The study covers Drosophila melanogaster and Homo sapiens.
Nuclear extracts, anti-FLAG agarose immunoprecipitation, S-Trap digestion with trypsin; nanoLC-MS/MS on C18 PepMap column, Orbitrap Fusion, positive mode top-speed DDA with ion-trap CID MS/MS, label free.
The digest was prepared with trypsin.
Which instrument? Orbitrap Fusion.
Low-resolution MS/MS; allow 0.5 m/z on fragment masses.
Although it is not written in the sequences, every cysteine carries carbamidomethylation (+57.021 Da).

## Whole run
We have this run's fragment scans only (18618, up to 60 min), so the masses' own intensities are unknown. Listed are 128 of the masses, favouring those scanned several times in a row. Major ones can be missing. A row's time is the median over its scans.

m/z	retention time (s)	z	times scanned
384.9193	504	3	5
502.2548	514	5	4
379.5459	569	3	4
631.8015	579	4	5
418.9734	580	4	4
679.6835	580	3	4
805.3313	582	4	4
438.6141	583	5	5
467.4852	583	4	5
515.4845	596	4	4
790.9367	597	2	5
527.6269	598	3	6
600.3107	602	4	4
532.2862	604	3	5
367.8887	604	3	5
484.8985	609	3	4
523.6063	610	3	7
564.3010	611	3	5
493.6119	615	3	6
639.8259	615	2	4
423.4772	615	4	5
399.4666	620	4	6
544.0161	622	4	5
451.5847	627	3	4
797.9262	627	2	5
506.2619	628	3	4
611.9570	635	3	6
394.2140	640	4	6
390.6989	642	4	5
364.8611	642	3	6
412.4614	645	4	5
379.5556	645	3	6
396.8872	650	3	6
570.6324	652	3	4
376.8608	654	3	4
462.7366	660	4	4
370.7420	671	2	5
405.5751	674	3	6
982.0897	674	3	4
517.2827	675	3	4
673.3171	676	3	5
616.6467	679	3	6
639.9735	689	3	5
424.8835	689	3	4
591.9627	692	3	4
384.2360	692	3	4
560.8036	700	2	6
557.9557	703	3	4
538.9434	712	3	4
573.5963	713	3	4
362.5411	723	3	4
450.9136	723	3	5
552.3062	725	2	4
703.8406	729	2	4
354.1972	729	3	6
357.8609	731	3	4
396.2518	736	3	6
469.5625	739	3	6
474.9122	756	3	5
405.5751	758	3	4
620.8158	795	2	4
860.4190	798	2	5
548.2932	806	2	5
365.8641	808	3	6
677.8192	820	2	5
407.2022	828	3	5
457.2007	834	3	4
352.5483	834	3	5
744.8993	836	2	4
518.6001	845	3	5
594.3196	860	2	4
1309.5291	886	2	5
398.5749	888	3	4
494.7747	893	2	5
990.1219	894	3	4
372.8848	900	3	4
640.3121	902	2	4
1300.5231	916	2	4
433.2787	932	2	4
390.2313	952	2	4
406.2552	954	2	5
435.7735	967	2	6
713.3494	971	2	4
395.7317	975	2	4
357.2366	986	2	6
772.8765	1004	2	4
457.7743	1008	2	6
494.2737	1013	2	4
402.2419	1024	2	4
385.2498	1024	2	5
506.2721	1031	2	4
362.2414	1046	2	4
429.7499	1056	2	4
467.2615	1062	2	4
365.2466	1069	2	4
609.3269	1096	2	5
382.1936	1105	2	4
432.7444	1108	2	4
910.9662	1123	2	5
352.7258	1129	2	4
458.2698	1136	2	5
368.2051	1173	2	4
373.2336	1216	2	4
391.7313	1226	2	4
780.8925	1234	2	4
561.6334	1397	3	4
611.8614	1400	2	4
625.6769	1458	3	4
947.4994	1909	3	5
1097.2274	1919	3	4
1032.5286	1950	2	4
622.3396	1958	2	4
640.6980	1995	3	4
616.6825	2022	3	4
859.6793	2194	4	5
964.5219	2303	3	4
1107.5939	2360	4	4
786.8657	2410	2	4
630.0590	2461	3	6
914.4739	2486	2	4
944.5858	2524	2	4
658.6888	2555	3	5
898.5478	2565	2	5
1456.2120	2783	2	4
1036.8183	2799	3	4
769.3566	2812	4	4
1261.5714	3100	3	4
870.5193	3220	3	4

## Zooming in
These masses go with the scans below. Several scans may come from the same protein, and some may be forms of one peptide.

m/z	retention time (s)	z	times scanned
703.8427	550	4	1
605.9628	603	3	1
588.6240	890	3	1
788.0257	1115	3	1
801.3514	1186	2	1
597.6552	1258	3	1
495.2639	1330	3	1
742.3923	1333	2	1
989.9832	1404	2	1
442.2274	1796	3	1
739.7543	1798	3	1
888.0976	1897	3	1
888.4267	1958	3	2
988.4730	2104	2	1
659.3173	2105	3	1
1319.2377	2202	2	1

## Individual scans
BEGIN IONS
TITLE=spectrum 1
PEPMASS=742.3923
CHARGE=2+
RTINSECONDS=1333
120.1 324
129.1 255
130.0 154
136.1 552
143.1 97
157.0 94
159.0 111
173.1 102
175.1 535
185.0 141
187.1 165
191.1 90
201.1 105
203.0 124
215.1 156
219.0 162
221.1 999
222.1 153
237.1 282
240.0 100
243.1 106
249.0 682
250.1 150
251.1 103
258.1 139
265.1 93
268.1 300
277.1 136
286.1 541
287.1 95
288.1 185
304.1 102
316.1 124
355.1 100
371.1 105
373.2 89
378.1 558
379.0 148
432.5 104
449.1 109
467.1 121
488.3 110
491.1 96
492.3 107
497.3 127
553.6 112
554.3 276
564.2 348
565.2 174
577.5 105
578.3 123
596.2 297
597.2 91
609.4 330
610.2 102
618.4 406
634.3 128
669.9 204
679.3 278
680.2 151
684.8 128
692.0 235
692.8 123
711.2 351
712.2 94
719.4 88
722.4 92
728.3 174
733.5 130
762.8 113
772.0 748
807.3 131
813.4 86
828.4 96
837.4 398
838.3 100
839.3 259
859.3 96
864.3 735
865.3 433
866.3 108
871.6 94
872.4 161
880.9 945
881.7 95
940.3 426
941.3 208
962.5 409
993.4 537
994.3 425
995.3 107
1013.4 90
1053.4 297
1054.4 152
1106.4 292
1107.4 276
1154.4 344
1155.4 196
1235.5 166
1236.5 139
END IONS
Proposed peptide: TFELEGKDYILR, confident, 99%
Source protein: Cathepsin D (cathD, Q7K485)
Labelled peaks: {"y1": 175.1, "y2": 288.1, "y4": 564.2, "y5": 679.3, "y6": 807.3, "y7": 864.3, "y8": 993.4, "y8(2+)": 497.3, "y9": 1106.4, "y10": 1235.5, "y10(2+)": 618.4, "y11(2+)": 692.0, "b2": 249.0, "b3": 378.1, "b4": 491.1, "y1-H2O": 157.0, "a2": 221.1, "prec-H2O(2+)": 733.5, "Imm-F": 120.1, "Imm-Y": 136.1, "b3 M+1": 379.0, "y4 M+1": 565.2, "y5 M+1": 680.2, "y7 M+1": 865.3, "y8 M+1": 994.3, "y10 M+1": 1236.5}

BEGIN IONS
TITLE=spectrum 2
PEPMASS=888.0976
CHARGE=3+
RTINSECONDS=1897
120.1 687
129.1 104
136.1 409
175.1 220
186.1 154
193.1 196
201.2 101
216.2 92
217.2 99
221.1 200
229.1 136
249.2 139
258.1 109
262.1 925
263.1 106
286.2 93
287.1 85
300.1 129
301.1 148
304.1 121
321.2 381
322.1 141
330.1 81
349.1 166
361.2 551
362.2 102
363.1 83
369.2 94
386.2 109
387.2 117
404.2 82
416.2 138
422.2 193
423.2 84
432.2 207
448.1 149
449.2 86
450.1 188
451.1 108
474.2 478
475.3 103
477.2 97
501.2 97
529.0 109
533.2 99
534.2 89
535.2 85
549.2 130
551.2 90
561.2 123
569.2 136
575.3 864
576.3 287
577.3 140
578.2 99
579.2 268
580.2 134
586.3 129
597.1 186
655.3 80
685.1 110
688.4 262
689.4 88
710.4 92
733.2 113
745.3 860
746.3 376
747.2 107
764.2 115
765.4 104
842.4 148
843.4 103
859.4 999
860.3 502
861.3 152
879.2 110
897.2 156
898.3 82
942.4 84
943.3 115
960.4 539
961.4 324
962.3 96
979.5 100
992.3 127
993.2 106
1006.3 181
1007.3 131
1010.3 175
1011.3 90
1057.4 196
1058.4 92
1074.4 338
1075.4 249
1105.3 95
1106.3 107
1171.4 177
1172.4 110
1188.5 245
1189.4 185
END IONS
Proposed peptide: GAGYTFGQDISETFNNTNGLTLVSR, confident, 99%
Source protein: Serine/threonine-protein phosphatase PP2A (mts, P23696)
Labelled peaks: {"y1": 175.1, "y2": 262.1, "y3": 361.2, "y4": 474.2, "y5": 575.3, "y6": 688.4, "y7": 745.3, "y8": 859.4, "y9": 960.4, "y10": 1074.4, "y11": 1188.5, "b2": 129.1, "b3": 186.1, "b4": 349.1, "b5": 450.1, "b6": 597.1, "b9": 897.2, "b10": 1010.3, "b5-H2O": 432.2, "b6-H2O": 579.2, "Imm-F": 120.1, "Imm-Y": 136.1, "y3 M+1": 362.2, "y4 M+1": 475.3, "y5 M+1": 576.3, "b6-H2O M+1": 580.2, "y6 M+1": 689.4, "y7 M+1": 746.3, "y8 M+1": 860.3, "b9 M+1": 898.3, "y9 M+1": 961.4, "b10 M+1": 1011.3, "y10 M+1": 1075.4, "y11 M+1": 1189.4}

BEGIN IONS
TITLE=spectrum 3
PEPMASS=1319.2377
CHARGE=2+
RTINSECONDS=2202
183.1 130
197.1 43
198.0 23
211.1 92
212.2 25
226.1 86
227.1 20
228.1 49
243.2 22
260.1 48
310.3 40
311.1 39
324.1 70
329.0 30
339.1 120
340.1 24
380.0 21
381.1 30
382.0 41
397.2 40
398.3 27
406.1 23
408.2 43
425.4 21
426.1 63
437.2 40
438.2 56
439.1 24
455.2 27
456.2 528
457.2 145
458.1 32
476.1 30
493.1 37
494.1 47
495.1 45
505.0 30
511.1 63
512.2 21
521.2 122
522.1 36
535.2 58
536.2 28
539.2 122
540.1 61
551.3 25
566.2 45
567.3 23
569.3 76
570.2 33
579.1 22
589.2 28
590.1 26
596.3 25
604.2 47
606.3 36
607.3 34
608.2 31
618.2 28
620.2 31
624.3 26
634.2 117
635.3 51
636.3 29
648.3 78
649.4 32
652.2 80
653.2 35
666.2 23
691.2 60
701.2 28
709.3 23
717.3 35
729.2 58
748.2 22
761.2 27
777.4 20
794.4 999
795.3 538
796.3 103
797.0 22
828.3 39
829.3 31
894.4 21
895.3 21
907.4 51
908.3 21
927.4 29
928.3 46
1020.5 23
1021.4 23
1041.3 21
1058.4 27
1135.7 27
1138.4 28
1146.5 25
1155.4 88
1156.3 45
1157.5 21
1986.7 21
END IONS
Proposed peptide: IGGTPIIGGQYVVSCDLIPQLPVIK, confident, 99%
Source protein: Cathepsin D (cathD, Q7K485)
Labelled peaks: {"y2": 260.1, "y4": 456.2, "y5": 569.3, "y7": 794.4, "y8": 907.4, "y9": 1020.5, "y10": 1135.7, "y21(2+)": 1155.4, "b3": 228.1, "b4": 329.0, "b5": 426.1, "b6": 539.2, "b7": 652.2, "b8": 709.3, "b10": 894.4, "y4-H2O": 438.2, "y5-H2O": 551.3, "y7-NH3": 777.4, "b5-H2O": 408.2, "b6-H2O": 521.2, "b7-H2O": 634.2, "b8-H2O": 691.2, "b9-H2O": 748.2, "a7": 624.3, "y4 M+1": 457.2, "b6-H2O M+1": 522.1, "y5 M+1": 570.2, "b7 M+1": 653.2, "y7 M+1": 795.3, "y8 M+1": 908.3}

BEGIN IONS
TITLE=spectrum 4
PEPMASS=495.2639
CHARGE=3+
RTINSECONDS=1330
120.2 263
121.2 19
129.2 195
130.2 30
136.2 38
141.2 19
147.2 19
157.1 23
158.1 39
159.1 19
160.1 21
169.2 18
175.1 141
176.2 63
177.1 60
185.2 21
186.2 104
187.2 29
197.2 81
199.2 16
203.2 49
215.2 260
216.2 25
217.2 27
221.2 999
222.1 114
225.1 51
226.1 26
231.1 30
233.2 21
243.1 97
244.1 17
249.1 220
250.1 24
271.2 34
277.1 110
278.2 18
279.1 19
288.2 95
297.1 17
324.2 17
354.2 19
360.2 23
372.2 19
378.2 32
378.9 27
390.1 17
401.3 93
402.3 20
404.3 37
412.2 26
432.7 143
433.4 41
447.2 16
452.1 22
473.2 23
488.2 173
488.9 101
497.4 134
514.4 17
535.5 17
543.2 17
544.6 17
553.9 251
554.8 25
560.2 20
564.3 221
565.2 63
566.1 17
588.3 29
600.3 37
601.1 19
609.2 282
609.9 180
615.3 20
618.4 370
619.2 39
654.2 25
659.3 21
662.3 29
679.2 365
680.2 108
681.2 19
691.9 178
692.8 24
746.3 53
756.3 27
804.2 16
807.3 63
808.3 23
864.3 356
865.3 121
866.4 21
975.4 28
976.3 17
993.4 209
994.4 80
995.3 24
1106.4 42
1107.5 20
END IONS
The same neutral mass as scan 1, at another charge and at about the same time. Recurring here: scan 1's y5, y6, y7, y8, y8(2+), y9, y10(2+) and y11(2+).
Proposed peptide: TFELEGKDYILR, confident, 99%
Source protein: Cathepsin D (cathD, Q7K485)
Labelled peaks: {"y1": 175.1, "y2": 288.2, "y3": 401.3, "y4": 564.3, "y5": 679.2, "y6": 807.3, "y6(2+)": 404.3, "y7": 864.3, "y7(2+)": 432.7, "y8": 993.4, "y8(2+)": 497.4, "y9": 1106.4, "y9(2+)": 553.9, "y10(2+)": 618.4, "y11(2+)": 691.9, "b2": 249.1, "b3": 378.2, "y2-NH3": 271.2, "y5-NH3": 662.3, "y8-H2O(2+)": 488.2, "y10-H2O(2+)": 609.2, "b4-H2O": 473.2, "a2": 221.2, "Imm-F": 120.2, "y3 M+1": 402.3, "y4 M+1": 565.2, "y5 M+1": 680.2, "y6 M+1": 808.3, "y7 M+1": 865.3, "y8 M+1": 994.4, "y9 M+1": 1107.5}

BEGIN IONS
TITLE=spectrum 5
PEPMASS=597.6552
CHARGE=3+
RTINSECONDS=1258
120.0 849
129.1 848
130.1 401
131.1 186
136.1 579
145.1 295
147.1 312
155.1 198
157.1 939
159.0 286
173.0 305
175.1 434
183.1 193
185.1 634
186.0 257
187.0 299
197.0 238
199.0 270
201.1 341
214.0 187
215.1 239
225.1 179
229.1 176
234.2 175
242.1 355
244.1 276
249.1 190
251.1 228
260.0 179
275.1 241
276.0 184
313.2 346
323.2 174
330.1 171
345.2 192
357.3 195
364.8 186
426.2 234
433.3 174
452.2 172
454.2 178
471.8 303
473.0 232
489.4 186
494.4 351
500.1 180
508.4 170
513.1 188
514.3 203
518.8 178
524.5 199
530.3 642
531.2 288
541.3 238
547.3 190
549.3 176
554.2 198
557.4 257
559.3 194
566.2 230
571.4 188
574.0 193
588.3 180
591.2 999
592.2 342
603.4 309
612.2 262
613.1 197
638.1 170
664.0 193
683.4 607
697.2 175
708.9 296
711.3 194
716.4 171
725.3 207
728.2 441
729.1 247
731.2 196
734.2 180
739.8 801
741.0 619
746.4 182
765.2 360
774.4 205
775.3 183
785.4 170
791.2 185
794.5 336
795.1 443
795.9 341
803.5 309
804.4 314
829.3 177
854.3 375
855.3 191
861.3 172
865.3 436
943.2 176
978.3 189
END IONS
Proposed peptide: ALQLCNIIHHPTFAR, confident, 99%
Source protein: Hemolectin (Hml, Q9U5D0)
Labelled peaks: {"y1": 175.1, "y4": 494.4, "y5": 591.2, "y6": 728.2, "y7": 865.3, "y10(2+)": 603.4, "y11(2+)": 683.4, "y12(2+)": 739.8, "y13(2+)": 804.4, "b2": 185.1, "b3": 313.2, "b4": 426.2, "a2 or y1-H2O": 157.1, "y9(3+) or y6(2+)": 364.8, "Imm-F": 120.0, "y5 M+1": 592.2, "y6 M+1": 729.1}

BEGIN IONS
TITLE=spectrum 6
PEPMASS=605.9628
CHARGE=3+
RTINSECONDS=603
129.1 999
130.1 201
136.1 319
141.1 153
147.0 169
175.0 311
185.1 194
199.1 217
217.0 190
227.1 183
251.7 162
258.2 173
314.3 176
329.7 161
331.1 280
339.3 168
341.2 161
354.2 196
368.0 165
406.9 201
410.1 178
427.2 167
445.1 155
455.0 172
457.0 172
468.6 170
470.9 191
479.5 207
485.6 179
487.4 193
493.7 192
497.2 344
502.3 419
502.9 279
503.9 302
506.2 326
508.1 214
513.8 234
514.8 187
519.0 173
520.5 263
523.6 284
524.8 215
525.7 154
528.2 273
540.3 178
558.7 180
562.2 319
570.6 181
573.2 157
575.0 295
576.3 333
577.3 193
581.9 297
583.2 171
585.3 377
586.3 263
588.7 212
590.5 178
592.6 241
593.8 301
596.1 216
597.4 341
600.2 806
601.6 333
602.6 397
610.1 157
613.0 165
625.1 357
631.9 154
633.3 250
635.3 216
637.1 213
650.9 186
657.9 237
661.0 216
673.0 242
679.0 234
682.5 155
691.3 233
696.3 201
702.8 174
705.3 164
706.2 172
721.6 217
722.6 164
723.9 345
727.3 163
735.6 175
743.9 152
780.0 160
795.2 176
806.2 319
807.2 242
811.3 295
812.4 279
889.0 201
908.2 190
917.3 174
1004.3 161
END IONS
Proposed peptide: no peptide assigned

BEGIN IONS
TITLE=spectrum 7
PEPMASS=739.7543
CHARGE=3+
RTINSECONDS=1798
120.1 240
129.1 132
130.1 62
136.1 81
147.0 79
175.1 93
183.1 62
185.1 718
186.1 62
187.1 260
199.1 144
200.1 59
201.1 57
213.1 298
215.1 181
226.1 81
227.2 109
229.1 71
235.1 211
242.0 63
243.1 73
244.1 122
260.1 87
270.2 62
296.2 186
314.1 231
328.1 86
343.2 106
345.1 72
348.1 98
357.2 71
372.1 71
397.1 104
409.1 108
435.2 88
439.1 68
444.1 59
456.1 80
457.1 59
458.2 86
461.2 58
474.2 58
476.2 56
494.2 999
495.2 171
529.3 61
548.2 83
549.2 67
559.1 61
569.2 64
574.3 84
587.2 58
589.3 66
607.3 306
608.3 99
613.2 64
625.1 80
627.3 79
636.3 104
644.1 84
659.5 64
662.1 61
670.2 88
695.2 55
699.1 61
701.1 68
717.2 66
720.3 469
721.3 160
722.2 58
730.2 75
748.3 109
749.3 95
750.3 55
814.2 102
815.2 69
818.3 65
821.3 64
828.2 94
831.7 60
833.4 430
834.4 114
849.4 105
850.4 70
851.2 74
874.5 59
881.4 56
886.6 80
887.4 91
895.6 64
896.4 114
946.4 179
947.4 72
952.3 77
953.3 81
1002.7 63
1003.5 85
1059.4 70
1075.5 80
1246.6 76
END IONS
Proposed peptide: VITIQDTEAGNELILLPHLK, confident, 99%
Source protein: Hemolectin (Hml, Q9U5D0)
Labelled peaks: {"y1": 147.0, "y2": 260.1, "y3": 397.1, "y3(2+)": 199.1, "y4": 494.2, "y5": 607.3, "y6": 720.3, "y7": 833.4, "y8": 946.4, "y9": 1075.5, "y12(2+)": 659.5, "y16(2+)": 896.4, "y18(2+)": 1003.5, "b2": 213.1, "b3": 314.1, "b6": 670.2, "b12(2+)": 636.3, "y1-H2O": 129.1, "y4-H2O": 476.2, "y5-H2O": 589.3, "b3-H2O": 296.2, "b4-H2O": 409.1, "a2": 185.1, "y4 M+1": 495.2, "y5 M+1": 608.3, "y6 M+1": 721.3, "y7 M+1": 834.4, "y8 M+1": 947.4}

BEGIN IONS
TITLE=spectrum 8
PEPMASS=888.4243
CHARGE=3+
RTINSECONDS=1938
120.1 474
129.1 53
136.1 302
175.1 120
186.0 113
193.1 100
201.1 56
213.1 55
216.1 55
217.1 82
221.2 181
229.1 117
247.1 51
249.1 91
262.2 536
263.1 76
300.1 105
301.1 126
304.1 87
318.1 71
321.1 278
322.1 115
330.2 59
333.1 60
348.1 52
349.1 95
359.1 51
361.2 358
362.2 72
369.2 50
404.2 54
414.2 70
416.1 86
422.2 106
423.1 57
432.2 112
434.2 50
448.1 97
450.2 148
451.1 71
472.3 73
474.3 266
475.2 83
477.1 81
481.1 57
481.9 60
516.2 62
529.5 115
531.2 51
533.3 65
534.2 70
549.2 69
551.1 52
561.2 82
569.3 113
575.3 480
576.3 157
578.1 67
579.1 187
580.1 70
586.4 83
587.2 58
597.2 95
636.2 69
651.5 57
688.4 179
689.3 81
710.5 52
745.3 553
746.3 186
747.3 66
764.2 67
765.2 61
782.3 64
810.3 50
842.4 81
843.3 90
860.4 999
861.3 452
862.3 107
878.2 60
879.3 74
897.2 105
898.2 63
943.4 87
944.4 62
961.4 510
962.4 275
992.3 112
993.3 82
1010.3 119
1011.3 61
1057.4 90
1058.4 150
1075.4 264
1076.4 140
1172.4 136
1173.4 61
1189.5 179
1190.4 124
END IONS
Against scan 2, this peptide measures about 0.98 Da heavier. Recurring here: scan 2's b10, y1, y2, y3, y4, y5, y6 and y7.
Proposed peptide: GAGYTFGQDISETFNNTN(+0.98)GLTLVSR, fairly confident, 90%
Source protein: Serine/threonine-protein phosphatase PP2A (mts, P23696)
Labelled peaks: {"y1": 175.1, "y2": 262.2, "y3": 361.2, "y4": 474.3, "y5": 575.3, "y6": 688.4, "y7": 745.3, "y8": 860.4, "y9": 961.4, "y10": 1075.4, "y11": 1189.5, "b2": 129.1, "b3": 186.0, "b4": 349.1, "b5": 450.2, "b6": 597.2, "b8": 782.3, "b9": 897.2, "b10": 1010.3, "y8-H2O": 842.4, "y9-H2O": 943.4, "y10-H2O": 1057.4, "y10-NH3": 1058.4, "y11-NH3": 1172.4, "b5-H2O": 432.2, "b6-H2O": 579.1, "b7-H2O": 636.2, "b8-H2O": 764.2, "b9-H2O": 879.3, "b10-H2O": 992.3, "Imm-F": 120.1, "Imm-Y": 136.1, "y3 M+1": 362.2, "y4 M+1": 475.2, "y5 M+1": 576.3, "b6-H2O M+1": 580.1, "y6 M+1": 689.3, "y7 M+1": 746.3, "y8 M+1": 861.3, "b9 M+1": 898.2, "y9 M+1": 962.4, "b10-H2O M+1": 993.3, "b10 M+1": 1011.3, "y10 M+1": 1076.4, "y11-NH3 M+1": 1173.4, "y11 M+1": 1190.4}

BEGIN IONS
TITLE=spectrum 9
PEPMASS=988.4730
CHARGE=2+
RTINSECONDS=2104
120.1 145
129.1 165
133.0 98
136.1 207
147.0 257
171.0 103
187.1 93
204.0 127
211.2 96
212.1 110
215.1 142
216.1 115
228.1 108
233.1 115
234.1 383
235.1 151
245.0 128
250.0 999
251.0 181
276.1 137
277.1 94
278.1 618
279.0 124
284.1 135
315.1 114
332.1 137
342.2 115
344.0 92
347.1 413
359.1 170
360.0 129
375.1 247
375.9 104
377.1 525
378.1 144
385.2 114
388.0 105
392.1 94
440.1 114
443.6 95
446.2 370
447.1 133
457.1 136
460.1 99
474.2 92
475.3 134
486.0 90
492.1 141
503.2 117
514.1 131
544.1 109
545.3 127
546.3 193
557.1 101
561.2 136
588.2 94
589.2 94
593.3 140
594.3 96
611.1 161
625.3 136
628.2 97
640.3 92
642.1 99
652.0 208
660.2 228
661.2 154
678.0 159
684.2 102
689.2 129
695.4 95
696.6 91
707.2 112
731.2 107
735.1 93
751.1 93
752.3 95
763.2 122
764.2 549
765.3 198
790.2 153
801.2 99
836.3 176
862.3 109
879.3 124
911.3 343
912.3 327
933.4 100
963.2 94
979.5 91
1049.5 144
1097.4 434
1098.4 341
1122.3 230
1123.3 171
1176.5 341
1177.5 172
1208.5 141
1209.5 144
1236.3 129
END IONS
Proposed peptide: NYVDCVQWFGNFVLSK, confident, 99%
Source protein: Polycomb protein esc (esc, Q24338)
Labelled peaks: {"y1": 147.0, "y2": 234.1, "y3": 347.1, "y4": 446.2, "y5": 593.3, "y6": 707.2, "y7": 764.2, "y8": 911.3, "y9": 1097.4, "b2": 278.1, "b3": 377.1, "b4": 492.1, "b5": 652.0, "b6": 751.1, "b7": 879.3, "y10-NH3": 1208.5, "b3-H2O": 359.1, "b4-H2O": 474.2, "b7-NH3": 862.3, "a2": 250.0, "prec-H2O(2+)": 979.5, "Imm-F": 120.1, "Imm-Y": 136.1, "b3 M+1": 378.1, "y4 M+1": 447.1, "y7 M+1": 765.3, "y9 M+1": 1098.4}

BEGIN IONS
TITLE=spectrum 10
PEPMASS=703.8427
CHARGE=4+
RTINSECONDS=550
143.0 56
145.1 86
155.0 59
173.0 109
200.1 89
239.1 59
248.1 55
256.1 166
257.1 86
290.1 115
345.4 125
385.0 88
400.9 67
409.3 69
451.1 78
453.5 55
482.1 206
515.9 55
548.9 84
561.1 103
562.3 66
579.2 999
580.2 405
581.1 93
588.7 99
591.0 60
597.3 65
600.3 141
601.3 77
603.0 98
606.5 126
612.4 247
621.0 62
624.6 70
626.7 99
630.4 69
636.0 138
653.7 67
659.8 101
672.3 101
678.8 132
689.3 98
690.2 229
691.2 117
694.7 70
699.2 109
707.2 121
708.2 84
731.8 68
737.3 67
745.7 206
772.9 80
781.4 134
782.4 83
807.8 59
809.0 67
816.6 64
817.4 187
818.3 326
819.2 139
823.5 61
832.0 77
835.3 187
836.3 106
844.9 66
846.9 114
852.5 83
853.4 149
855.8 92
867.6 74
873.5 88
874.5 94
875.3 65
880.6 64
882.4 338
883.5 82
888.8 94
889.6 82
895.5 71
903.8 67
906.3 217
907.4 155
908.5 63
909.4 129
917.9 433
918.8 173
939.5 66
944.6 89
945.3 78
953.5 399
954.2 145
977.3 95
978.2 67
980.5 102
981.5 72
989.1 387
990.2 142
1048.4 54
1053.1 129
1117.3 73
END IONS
Proposed peptide: no confident match

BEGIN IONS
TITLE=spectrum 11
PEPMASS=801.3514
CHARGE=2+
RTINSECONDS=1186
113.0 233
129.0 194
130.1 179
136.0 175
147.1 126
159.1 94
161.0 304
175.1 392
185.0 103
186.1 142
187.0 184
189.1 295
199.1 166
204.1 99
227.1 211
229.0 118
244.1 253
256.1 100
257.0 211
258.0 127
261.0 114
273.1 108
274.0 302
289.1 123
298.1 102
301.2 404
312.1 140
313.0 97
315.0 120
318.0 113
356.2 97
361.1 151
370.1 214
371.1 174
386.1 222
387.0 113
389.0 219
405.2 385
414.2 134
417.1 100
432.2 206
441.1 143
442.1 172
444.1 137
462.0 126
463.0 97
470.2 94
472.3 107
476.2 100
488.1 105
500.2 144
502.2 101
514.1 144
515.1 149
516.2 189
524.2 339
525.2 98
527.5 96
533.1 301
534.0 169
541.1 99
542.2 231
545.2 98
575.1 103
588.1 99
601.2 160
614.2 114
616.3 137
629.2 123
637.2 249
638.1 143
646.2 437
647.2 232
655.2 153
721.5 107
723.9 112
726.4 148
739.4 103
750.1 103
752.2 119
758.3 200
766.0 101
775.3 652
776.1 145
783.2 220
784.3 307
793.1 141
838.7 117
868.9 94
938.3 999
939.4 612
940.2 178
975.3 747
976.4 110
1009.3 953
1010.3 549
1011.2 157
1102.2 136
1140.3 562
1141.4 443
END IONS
Proposed peptide: GMSGEMAYELQTER, confident, 99%
Source protein: Hemolectin (Hml, Q9U5D0)
Labelled peaks: {"y1": 175.1, "y3": 405.2, "y4": 533.1, "y5": 646.2, "y6": 775.3, "y7": 938.3, "y8": 1009.3, "y9": 1140.3, "b2": 189.1, "b5": 462.0, "y4-H2O": 515.1, "y5-NH3": 629.2, "y6-NH3": 758.3, "b4-H2O": 315.0, "b5-H2O": 444.1, "b6-H2O": 575.1, "a2": 161.0, "Imm-Y": 136.0, "y5 M+1": 647.2, "y6 M+1": 776.1, "y7 M+1": 939.4, "y8 M+1": 1010.3, "y9 M+1": 1141.4}

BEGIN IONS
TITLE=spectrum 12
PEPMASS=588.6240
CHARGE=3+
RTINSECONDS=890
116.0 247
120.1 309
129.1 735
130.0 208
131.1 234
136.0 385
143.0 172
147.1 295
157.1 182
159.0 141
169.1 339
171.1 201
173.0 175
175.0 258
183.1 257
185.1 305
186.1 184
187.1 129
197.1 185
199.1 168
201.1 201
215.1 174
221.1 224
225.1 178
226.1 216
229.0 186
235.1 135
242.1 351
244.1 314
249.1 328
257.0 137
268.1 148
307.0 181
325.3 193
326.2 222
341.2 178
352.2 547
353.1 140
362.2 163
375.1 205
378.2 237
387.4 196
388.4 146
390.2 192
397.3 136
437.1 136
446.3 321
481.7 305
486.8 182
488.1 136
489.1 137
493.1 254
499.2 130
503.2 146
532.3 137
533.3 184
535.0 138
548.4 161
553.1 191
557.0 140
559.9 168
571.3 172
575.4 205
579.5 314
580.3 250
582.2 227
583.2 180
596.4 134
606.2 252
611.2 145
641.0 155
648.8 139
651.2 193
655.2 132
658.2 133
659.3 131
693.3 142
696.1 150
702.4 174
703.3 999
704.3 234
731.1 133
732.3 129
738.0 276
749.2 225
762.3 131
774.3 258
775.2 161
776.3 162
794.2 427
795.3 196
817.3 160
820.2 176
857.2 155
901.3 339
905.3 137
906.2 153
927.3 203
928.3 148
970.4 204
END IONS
Proposed peptide: LQPHCSAPVAPIDACK, confident, 99%
Source protein: Hemolectin (Hml, Q9U5D0)
Labelled peaks: {"y1": 147.1, "y2": 307.0, "y3": 378.2, "y4": 493.1, "y5": 606.2, "y6": 703.3, "y6(2+)": 352.2, "y7": 774.3, "y9": 970.4, "b2": 242.1, "b6(2+)": 362.2, "b7": 794.2, "b8(2+)": 446.3, "b11(2+)": 579.5, "y1-H2O": 129.1, "b2-NH3": 225.1, "b7-H2O": 776.3, "y8(2+) or b8-H2O(2+)": 437.1, "y6 M+1": 704.3, "y7 M+1": 775.2, "b7 M+1": 795.3}

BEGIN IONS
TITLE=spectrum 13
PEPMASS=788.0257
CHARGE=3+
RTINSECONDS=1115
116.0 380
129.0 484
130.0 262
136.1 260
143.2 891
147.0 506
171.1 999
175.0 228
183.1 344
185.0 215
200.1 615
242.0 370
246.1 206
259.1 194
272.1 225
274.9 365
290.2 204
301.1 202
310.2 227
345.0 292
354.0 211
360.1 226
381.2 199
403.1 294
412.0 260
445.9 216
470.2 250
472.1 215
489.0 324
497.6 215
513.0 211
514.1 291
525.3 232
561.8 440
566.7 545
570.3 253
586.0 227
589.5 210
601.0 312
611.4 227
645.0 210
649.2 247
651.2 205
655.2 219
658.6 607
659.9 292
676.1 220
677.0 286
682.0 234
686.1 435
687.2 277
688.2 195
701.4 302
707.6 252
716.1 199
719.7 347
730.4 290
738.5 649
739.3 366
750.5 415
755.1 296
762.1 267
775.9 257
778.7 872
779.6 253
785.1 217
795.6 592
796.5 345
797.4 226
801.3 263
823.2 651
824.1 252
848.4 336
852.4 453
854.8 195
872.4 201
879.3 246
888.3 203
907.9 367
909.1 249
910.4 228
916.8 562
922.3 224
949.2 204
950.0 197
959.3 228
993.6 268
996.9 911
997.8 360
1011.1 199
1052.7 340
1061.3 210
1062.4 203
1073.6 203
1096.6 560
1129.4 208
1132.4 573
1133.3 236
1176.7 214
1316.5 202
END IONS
Proposed peptide: AVAQCEINCPSPLVHTDCYK, confident, 99%
Source protein: Hemolectin (Hml, Q9U5D0)
Labelled peaks: {"y1": 147.0, "y2": 310.2, "y3": 470.2, "y5": 686.1, "y6": 823.2, "y7": 922.3, "y9": 1132.4, "y9(2+)": 566.7, "y11": 1316.5, "y11(2+)": 658.6, "y12(2+)": 738.5, "y13(2+)": 795.6, "y14(2+)": 852.4, "y15(2+)": 916.8, "y16(2+)": 996.9, "y17(2+)": 1061.3, "y18(2+)": 1096.6, "b2": 171.1, "b3": 242.0, "y1-H2O": 129.0, "b12-H2O(2+)": 655.2, "Imm-Y": 136.1, "y6 M+1": 824.1, "y9 M+1": 1133.3}

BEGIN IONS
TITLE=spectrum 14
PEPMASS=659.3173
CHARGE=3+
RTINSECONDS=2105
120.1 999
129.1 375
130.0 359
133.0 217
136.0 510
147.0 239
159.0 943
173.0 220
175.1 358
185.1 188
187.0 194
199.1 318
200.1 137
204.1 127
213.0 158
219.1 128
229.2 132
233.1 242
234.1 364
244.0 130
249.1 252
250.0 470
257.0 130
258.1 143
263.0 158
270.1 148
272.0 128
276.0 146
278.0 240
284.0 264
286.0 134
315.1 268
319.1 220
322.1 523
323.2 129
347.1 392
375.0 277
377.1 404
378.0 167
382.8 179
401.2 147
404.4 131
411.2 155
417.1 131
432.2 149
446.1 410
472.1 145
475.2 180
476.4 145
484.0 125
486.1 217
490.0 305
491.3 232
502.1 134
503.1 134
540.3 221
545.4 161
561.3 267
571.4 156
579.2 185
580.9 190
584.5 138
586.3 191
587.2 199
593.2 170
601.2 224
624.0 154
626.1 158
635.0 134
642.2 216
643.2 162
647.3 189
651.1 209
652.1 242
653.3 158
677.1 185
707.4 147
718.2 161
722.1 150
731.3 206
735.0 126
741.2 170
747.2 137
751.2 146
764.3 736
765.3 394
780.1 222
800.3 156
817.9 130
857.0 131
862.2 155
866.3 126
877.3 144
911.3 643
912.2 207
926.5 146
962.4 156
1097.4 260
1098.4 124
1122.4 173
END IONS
The same neutral mass as scan 9, at another charge and at about the same time. Recurring here: that scan's y2, y3, y4, y5, y6, y7, y8 and y9.
Proposed peptide: NYVDCVQWFGNFVLSK, confident, 99%
Source protein: Polycomb protein esc (esc, Q24338)
Labelled peaks: {"y1": 147.0, "y2": 234.1, "y3": 347.1, "y4": 446.1, "y5": 593.2, "y6": 707.4, "y7": 764.3, "y7(2+)": 382.8, "y8": 911.3, "y9": 1097.4, "y13(2+)": 800.3, "b2": 278.0, "b3": 377.1, "b5": 652.1, "b6": 751.2, "y1-H2O": 129.1, "a2": 250.0, "Imm-F": 120.1, "Imm-Y": 136.0, "Imm-W": 159.0, "y7 M+1": 765.3, "y8 M+1": 912.2, "y9 M+1": 1098.4}

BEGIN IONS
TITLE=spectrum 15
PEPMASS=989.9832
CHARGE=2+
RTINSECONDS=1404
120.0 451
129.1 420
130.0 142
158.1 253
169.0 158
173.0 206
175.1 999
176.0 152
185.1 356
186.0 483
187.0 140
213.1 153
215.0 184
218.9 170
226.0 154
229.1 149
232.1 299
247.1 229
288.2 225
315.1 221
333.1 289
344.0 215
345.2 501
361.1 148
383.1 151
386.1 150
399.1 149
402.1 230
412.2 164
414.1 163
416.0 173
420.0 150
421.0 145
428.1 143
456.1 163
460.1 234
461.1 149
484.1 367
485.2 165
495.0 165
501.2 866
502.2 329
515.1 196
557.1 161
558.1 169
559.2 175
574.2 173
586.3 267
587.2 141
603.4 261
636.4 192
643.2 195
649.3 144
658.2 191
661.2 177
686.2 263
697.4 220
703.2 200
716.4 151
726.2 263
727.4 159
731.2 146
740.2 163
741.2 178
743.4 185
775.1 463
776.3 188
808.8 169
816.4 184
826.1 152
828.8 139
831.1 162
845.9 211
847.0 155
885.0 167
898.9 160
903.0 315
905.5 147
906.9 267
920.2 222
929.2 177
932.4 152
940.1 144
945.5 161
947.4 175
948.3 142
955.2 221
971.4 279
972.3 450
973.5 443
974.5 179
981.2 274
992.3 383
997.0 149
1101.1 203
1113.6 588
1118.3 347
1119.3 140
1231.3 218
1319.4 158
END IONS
Proposed peptide: NAFSLQSLQSQNNSDLGR, confident, 99%
Source protein: RING finger protein unkempt (unk, Q86B79)
Labelled peaks: {"y1": 175.1, "y2": 232.1, "y3": 345.2, "y4": 460.1, "y7": 775.1, "y10": 1118.3, "b2": 186.0, "b3": 333.1, "b4": 420.0, "y2-NH3": 215.0, "b2-NH3": 169.0, "b3-H2O": 315.1, "b4-H2O": 402.1, "b7-NH3": 731.2, "b9-H2O": 971.4, "a2 or y1-NH3": 158.1, "b6-H2O or y6-H2O": 643.2, "y6 or b6": 661.2, "prec-H2O(2+)": 981.2, "Imm-F": 120.0, "y7 M+1": 776.3, "y10 M+1": 1119.3}

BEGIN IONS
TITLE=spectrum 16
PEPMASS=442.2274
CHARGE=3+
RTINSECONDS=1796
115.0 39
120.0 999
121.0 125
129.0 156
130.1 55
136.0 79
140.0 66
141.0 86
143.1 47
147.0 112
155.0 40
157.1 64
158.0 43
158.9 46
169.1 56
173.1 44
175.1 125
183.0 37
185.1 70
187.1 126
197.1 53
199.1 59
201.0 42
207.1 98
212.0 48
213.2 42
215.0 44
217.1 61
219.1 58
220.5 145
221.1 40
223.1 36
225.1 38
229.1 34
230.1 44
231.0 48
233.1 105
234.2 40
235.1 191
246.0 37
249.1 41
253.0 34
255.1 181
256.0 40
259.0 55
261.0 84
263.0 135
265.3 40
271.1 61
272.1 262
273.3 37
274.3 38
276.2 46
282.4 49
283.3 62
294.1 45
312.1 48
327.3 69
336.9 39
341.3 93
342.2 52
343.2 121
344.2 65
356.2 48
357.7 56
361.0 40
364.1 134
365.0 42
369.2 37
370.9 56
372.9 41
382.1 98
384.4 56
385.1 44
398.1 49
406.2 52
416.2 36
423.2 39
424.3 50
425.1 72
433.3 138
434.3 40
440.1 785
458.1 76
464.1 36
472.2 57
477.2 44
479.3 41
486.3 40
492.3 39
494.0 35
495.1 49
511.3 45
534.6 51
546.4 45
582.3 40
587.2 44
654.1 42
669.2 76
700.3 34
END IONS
Proposed peptide: FSFLQFDPAPR, confident, 98%
Source protein: Serine/threonine-protein phosphatase PP2A (mts, P23696)
Labelled peaks: {"y1": 175.1, "y2": 272.1, "y3": 343.2, "y4": 440.1, "y4(2+)": 220.5, "b2": 235.1, "b3": 382.1, "y2-NH3": 255.1, "b3-H2O": 364.1, "a2": 207.1, "Imm-F": 120.0, "b3-H2O M+1": 365.0}

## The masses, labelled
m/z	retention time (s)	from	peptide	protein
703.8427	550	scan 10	unassigned	-
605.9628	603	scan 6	unassigned	-
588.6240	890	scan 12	LQPHCSAPVAPIDACK	Hml
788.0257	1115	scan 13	AVAQCEINCPSPLVHTDCYK	Hml
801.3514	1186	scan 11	GMSGEMAYELQTER	Hml
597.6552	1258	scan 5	ALQLCNIIHHPTFAR	Hml
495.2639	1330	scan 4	TFELEGKDYILR	cathD
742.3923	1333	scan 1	TFELEGKDYILR	cathD
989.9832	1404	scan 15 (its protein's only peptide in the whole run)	NAFSLQSLQSQNNSDLGR	unk (rests on one peptide)
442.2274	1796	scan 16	FSFLQFDPAPR	mts
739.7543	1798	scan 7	VITIQDTEAGNELILLPHLK	Hml
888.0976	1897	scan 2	GAGYTFGQDISETFNNTNGLTLVSR	mts
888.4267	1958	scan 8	GAGYTFGQDISETFNNTN(+0.98)GLTLVSR	mts
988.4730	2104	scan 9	NYVDCVQWFGNFVLSK	esc
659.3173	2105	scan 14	NYVDCVQWFGNFVLSK	esc
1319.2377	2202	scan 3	IGGTPIIGGQYVVSCDLIPQLPVIK	cathD

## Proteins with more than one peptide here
- Scans 1, 3 and 4: 2 peptides of Cathepsin D (cathD, Q7K485). These scans cover residues 297-321 and 328-339 of its 392 residues.
- Scans 2, 8 and 16: 2 peptides of Serine/threonine-protein phosphatase PP2A (mts, P23696). These scans cover residues 215-239 and 284-294 of its 309 residues.
- Scans 5, 7, 11, 12 and 13: 5 peptides of Hemolectin (Hml, Q9U5D0). These scans cover residues 419-432, 1514-1529, 2755-2774, 2893-2907 and 2966-2985 of its 3843 residues.